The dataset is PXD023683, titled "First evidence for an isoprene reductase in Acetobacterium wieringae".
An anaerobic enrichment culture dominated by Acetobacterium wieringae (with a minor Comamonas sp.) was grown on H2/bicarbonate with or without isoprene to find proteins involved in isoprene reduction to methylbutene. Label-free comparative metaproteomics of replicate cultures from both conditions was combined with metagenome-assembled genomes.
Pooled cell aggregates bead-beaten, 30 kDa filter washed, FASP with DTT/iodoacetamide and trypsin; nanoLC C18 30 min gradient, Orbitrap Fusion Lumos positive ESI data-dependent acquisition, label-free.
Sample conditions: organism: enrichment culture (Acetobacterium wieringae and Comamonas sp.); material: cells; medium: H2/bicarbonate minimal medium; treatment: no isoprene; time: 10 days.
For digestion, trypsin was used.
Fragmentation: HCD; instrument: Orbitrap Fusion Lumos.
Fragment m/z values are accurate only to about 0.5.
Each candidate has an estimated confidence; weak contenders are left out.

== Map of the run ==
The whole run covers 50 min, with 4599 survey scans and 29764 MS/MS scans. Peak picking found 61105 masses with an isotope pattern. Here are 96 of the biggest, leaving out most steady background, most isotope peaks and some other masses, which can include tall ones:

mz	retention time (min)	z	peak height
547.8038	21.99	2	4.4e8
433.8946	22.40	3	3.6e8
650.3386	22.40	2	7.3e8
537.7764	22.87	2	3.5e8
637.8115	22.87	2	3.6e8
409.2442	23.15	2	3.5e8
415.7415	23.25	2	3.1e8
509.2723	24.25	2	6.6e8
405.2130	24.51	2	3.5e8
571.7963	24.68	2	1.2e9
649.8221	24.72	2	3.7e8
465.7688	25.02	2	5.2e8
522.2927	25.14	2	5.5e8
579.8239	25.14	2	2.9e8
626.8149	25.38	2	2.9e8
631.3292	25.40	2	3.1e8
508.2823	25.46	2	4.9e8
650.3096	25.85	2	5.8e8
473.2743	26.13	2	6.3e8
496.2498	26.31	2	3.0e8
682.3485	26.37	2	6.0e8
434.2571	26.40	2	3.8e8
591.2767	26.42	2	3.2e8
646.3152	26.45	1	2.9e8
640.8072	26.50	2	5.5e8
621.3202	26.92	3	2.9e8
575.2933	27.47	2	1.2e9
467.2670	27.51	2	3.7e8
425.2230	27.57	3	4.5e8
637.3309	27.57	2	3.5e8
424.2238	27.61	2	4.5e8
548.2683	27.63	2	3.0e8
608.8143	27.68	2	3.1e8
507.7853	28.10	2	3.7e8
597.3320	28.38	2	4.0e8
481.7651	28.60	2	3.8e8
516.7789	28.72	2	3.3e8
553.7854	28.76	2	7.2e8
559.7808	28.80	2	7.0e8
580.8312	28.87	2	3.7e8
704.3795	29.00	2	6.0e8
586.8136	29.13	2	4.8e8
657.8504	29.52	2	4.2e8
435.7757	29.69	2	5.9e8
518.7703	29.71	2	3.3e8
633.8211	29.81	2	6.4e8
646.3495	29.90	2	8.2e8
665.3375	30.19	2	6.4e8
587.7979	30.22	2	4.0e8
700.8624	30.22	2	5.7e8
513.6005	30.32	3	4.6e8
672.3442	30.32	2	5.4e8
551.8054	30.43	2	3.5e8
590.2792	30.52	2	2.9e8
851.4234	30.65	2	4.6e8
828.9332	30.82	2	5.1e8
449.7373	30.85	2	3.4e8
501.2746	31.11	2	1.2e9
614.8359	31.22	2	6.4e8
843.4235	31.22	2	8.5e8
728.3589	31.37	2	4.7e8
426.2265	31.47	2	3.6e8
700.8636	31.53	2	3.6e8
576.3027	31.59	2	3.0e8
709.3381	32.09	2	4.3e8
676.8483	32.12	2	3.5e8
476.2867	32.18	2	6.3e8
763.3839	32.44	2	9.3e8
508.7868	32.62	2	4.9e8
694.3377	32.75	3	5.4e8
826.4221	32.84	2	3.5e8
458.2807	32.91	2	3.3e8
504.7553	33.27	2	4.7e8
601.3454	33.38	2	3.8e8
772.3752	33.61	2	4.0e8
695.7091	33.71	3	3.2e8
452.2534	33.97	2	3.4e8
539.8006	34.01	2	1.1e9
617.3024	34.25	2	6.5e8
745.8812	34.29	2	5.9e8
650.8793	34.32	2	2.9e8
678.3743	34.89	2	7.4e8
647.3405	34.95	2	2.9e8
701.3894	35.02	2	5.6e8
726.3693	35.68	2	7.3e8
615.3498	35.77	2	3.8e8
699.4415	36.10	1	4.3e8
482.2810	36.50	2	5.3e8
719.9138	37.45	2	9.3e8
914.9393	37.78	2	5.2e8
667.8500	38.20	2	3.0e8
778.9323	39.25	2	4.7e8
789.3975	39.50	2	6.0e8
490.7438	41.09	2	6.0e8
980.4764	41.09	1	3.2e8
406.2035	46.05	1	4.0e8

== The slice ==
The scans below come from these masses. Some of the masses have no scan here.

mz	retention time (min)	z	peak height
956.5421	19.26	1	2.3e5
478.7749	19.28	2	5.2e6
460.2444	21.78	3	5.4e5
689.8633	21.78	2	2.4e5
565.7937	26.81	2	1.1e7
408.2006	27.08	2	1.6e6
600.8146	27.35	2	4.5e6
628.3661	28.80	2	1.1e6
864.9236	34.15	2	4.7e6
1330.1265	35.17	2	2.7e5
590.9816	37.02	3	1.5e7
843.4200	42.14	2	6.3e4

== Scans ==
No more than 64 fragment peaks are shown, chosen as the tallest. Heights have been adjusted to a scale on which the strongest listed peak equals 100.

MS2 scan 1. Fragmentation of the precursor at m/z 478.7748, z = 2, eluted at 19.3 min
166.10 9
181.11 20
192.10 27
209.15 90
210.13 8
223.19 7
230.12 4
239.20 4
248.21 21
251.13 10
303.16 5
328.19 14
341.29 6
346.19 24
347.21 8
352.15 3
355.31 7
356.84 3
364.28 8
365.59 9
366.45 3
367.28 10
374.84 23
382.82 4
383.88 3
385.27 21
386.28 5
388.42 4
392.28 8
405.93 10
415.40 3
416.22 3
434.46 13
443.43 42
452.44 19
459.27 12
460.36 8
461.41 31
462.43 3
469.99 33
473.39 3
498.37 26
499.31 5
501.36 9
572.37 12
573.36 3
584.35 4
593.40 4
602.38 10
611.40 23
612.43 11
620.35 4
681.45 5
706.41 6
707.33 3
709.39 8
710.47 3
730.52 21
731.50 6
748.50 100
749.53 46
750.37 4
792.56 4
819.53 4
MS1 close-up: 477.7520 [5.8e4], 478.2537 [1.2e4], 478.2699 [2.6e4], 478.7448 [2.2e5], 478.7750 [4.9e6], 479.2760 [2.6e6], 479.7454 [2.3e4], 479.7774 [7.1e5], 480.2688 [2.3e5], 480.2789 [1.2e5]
Proposed peptide: AHHILHTK (prob. 0.99)
Assigned peaks: {"a2": 181.11, "b2": 209.15, "y2": 248.21, "b3-H2O": 328.19, "b3": 346.19, "y3-H2O": 367.28, "y6++": 374.84, "y3": 385.27, "y3 isotope": 386.28, "b7++": 405.93, "y7++": 443.43, "b4": 459.27, "p-H2O++": 469.99, "y4": 498.37, "y4 isotope": 499.31, "b5": 572.37, "b5 isotope": 573.36, "y5-H2O": 593.40, "y5": 611.40, "y5 isotope": 612.43, "a6": 681.45, "b6": 709.39, "b6 isotope": 710.47, "y6-H2O": 730.52, "y6": 748.50, "y6 isotope": 749.53, "b7-H2O": 792.56}

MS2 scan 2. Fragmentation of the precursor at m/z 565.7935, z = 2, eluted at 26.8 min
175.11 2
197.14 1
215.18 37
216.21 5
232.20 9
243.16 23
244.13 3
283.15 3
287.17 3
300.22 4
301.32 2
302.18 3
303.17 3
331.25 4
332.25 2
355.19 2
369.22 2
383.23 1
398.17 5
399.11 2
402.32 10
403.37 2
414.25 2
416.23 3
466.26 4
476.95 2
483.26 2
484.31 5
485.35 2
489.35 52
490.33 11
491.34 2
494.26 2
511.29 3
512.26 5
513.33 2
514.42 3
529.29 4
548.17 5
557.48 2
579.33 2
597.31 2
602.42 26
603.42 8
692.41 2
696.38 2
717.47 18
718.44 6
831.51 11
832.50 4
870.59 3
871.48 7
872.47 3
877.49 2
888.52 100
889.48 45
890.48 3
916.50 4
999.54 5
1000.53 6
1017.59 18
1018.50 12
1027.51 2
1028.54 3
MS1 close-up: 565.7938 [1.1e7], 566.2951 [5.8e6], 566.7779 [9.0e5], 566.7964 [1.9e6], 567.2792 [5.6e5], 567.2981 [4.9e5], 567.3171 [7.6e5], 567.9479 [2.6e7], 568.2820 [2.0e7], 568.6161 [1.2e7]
Proposed peptide: LEGNDISAVGR (prob. 0.99)
Assigned peaks: {"y1": 175.11, "a2": 215.18, "y2": 232.20, "b2": 243.16, "b3": 300.22, "y3": 331.25, "y4": 402.32, "y4 isotope": 403.37, "b4": 414.25, "y5": 489.35, "y5 isotope": 490.33, "b5-H2O": 511.29, "b5-NH3": 512.26, "b5-NH3 isotope": 513.33, "b5": 529.29, "y6": 602.42, "y6 isotope": 603.42, "y7": 717.47, "y7 isotope": 718.44, "y8": 831.51, "y8 isotope": 832.50, "y9-H2O": 870.59, "y9": 888.52, "y9 isotope": 889.48, "y10-H2O": 999.54, "y10-NH3": 1000.53, "y10": 1017.59, "y10 isotope": 1018.50}

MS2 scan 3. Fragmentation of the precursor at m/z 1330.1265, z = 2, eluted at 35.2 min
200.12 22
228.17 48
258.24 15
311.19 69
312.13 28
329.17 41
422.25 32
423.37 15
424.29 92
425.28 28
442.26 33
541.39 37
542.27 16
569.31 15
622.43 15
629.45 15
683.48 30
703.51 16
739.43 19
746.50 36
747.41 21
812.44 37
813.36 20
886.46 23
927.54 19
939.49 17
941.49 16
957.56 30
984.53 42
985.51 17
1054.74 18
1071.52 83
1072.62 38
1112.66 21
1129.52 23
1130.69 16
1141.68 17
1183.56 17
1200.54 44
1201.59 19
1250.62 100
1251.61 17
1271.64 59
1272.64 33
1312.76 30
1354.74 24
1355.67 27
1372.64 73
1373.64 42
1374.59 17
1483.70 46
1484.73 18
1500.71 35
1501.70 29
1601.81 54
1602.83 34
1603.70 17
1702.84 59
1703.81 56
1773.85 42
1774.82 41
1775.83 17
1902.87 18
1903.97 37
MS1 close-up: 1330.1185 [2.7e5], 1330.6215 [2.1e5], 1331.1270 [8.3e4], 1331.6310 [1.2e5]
Proposed peptide: NITIVSEEATTQTAESGDENFFQK (prob. 0.99)
Assigned peaks: {"a2": 200.12, "b2": 228.17, "y2-NH3": 258.24, "b3-H2O": 311.19, "b3": 329.17, "y3": 422.25, "b4-H2O": 424.29, "b4": 442.26, "b5": 541.39, "b5 isotope": 542.27, "y4": 569.31, "y5": 683.48, "b7-H2O": 739.43, "y6": 812.44, "y6 isotope": 813.36, "b8": 886.46, "y7": 927.54, "b9-H2O": 939.49, "b9": 957.56, "y8": 984.53, "y8 isotope": 985.51, "y9": 1071.52, "y9 isotope": 1072.62, "b11-H2O": 1141.68, "y10-NH3": 1183.56, "y10": 1200.54, "y10 isotope": 1201.59, "y11": 1271.64, "y11 isotope": 1272.64, "y12-H2O": 1354.74, "y12-NH3": 1355.67, "y12": 1372.64, "y12 isotope": 1373.64, "y13-NH3": 1483.70, "y13-NH3 isotope": 1484.73, "y13": 1500.71, "y13 isotope": 1501.70, "y14": 1601.81, "y14 isotope": 1602.83, "y15": 1702.84, "y15 isotope": 1703.81, "y16": 1773.85, "y16 isotope": 1774.82, "y17": 1902.87}

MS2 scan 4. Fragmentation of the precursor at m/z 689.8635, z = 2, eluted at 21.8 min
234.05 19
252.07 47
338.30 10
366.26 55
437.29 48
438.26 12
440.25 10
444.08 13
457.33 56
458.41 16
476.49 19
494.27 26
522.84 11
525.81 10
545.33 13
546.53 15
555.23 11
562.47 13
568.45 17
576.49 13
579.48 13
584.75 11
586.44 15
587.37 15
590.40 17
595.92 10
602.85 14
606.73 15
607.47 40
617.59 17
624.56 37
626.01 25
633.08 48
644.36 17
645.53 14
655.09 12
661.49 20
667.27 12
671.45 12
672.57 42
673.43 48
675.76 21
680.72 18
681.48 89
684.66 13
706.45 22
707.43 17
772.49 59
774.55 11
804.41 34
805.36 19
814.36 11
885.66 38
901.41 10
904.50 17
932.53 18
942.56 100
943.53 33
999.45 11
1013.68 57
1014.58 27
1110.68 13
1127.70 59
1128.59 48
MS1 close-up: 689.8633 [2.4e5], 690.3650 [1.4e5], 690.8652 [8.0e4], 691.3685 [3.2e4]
Proposed peptide: GGHNAGIVSEPGRK (prob. 0.99)
Assigned peaks: {"b3": 252.07, "a4": 338.30, "b4": 366.26, "b5": 437.29, "b5 isotope": 438.26, "y4": 457.33, "y4 isotope": 458.41, "b6": 494.27, "y5": 586.44, "b7-NH3": 590.40, "b7": 607.47, "y12++": 633.08, "y13++": 661.49, "y6": 673.43, "b8": 706.45, "y7": 772.49, "y8": 885.66, "b10-H2O": 904.50, "y9": 942.56, "y9 isotope": 943.53, "y10": 1013.68, "y10 isotope": 1014.58, "y11-NH3": 1110.68, "y11": 1127.70, "y11 isotope": 1128.59}

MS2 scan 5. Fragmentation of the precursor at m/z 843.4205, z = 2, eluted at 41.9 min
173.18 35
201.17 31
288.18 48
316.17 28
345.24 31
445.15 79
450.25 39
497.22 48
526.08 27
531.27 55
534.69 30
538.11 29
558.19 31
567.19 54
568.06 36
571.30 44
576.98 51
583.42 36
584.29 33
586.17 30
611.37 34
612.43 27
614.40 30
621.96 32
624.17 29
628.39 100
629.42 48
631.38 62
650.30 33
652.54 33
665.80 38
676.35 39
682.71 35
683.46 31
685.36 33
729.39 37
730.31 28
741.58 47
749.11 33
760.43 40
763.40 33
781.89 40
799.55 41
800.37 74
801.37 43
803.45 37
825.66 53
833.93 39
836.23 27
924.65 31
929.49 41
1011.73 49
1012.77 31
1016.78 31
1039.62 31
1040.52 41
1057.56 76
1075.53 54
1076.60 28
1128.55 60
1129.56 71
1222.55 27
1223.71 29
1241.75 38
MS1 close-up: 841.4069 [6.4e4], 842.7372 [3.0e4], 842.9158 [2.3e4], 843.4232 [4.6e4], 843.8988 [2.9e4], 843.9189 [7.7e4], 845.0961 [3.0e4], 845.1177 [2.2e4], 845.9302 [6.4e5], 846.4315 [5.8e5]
Proposed peptide: SDIEIAQEATPQDIR (prob. 0.99)
Assigned peaks: {"y2 or a3": 288.18, "b3": 316.17, "b4": 445.15, "y4": 531.27, "b5": 558.19, "y5": 628.39, "y5 isotope": 629.42, "y6": 729.39, "y7": 800.37, "y7 isotope": 801.37, "y8": 929.49, "b10-H2O or y9-NH3": 1040.52, "y9": 1057.56, "y10": 1128.55, "y11-H2O": 1223.71, "y11": 1241.75}

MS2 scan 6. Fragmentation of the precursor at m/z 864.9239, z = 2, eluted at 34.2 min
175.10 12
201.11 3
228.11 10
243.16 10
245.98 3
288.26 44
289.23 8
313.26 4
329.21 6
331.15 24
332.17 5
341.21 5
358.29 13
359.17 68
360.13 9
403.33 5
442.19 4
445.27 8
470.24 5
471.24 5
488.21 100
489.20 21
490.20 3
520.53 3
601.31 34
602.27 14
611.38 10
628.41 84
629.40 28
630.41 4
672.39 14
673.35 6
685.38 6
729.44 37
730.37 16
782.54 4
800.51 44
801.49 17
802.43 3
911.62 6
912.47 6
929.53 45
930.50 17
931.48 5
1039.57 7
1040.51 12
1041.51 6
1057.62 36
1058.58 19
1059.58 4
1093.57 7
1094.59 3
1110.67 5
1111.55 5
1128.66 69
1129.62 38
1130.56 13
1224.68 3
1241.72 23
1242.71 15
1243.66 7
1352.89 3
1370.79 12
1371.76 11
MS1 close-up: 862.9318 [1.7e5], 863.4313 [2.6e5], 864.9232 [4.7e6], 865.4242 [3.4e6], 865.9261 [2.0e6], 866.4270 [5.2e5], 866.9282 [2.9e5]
Relative to scan 5, the neutral mass is about 43.01 Da heavier. Recurring here: scan 5's y5, y6, y7, y8, y9, y10 and y11. Moved by the same mass: that scan's b3 to 359.17, b4 to 488.21, b5 to 601.31.
Proposed peptide: [+43.0058]-SDIEIAQEATPQDIR (prob. 0.85)
Assigned peaks: {"y1": 175.10, "b2-H2O": 228.11, "y2": 288.26, "a3": 331.15, "b3-H2O": 341.21, "b3": 359.17, "b3 isotope": 360.13, "y3": 403.33, "b4-H2O": 470.24, "b4": 488.21, "b4 isotope": 489.20, "b5": 601.31, "b5 isotope": 602.27, "y5-NH3": 611.38, "y5": 628.41, "y5 isotope": 629.40, "b6": 672.39, "b6 isotope": 673.35, "y6": 729.44, "y6 isotope": 730.37, "y7": 800.51, "y7 isotope": 801.49, "y8": 929.53, "y8 isotope": 930.50, "y9-H2O": 1039.57, "y9-NH3": 1040.51, "y9-NH3 isotope": 1041.51, "y9": 1057.62, "y9 isotope": 1058.58, "y10-H2O": 1110.67, "y10-NH3": 1111.55, "y10": 1128.66, "y10 isotope": 1129.62, "y11-NH3": 1224.68, "y11": 1241.72, "y11 isotope": 1242.71, "y12-H2O": 1352.89, "y12": 1370.79, "y12 isotope": 1371.76}

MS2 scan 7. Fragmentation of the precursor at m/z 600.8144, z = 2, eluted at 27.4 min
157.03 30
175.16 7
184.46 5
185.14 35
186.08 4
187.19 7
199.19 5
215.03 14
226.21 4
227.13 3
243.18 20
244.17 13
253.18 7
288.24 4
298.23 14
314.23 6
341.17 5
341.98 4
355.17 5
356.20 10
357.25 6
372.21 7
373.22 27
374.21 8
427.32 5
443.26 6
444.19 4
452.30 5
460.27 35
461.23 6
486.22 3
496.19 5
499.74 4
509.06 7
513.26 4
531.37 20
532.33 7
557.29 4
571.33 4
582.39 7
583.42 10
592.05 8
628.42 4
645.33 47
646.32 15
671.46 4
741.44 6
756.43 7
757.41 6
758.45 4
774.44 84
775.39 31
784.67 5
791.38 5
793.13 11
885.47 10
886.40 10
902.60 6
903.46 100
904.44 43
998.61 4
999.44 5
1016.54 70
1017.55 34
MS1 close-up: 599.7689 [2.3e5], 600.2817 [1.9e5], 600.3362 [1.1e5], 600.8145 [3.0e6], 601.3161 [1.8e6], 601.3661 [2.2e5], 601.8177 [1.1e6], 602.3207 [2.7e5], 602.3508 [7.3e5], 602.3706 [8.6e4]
Proposed peptide: ALLEENASPTR (prob. 0.99)
Assigned peaks: {"y1-H2O or a2": 157.03, "y1": 175.16, "b2": 185.14, "b3": 298.23, "y3-H2O": 355.17, "y3-NH3": 356.20, "y3": 373.22, "y3 isotope": 374.21, "b4": 427.32, "y8++": 452.30, "y4": 460.27, "y4 isotope": 461.23, "y5-H2O": 513.26, "y5": 531.37, "y5 isotope": 532.33, "p-H2O++": 592.05, "y6-NH3": 628.42, "y6": 645.33, "y6 isotope": 646.32, "b7": 741.44, "y7-H2O": 756.43, "y7": 774.44, "y7 isotope": 775.39, "y8-H2O": 885.47, "y8-NH3": 886.40, "y8": 903.46, "y8 isotope": 904.44, "y9-NH3": 999.44, "y9": 1016.54, "y9 isotope": 1017.55}

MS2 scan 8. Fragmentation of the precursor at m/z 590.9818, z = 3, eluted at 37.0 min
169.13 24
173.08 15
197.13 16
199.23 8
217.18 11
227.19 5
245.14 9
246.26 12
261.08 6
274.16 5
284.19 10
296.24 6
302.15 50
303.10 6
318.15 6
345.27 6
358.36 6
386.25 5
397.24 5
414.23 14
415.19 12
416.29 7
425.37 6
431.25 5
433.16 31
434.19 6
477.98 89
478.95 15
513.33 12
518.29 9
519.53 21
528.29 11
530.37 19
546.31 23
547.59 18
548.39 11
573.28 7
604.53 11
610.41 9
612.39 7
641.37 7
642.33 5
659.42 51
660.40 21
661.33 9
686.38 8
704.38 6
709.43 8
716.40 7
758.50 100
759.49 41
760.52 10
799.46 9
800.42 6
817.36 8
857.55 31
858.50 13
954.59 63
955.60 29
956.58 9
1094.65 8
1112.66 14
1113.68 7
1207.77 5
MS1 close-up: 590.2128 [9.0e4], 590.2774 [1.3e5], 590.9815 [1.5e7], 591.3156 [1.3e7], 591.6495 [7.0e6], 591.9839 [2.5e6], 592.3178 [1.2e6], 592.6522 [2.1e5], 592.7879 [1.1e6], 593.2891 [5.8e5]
Proposed peptide: DGEMIIGTPVVENAVVK (prob. 0.99)
Assigned peaks: {"b2": 173.08, "b4++": 217.18, "y2": 246.26, "a3": 274.16, "b3-H2O": 284.19, "b3": 302.15, "y3": 345.27, "b4": 433.16, "b4 isotope": 434.19, "y9++": 477.98, "y5-NH3": 513.33, "a5": 518.29, "y10-H2O++": 519.53, "b5-H2O or y10++": 528.29, "y5": 530.37, "b5": 546.31, "y12-H2O++": 604.53, "b12-H2O++": 612.39, "y6": 659.42, "y6 isotope": 660.40, "b7": 716.40, "y7": 758.50, "y7 isotope": 759.49, "b8-H2O": 799.46, "b8-H2O isotope": 800.42, "b8": 817.36, "y8": 857.55, "y8 isotope": 858.50, "y9": 954.59, "y9 isotope": 955.60, "y11 or b11": 1112.66, "y12-H2O": 1207.77}

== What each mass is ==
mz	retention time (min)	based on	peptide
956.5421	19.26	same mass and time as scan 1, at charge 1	AHHILHTK
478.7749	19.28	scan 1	AHHILHTK
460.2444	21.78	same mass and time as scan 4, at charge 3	GGHNAGIVSEPGRK
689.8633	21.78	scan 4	GGHNAGIVSEPGRK
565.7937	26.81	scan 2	LEGNDISAVGR
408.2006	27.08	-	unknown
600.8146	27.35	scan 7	ALLEENASPTR
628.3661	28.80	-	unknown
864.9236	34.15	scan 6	[+43.0058]-SDIEIAQEATPQDIR
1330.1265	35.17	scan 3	NITIVSEEATTQTAESGDENFFQK
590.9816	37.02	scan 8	DGEMIIGTPVVENAVVK
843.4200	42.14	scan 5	SDIEIAQEATPQDIR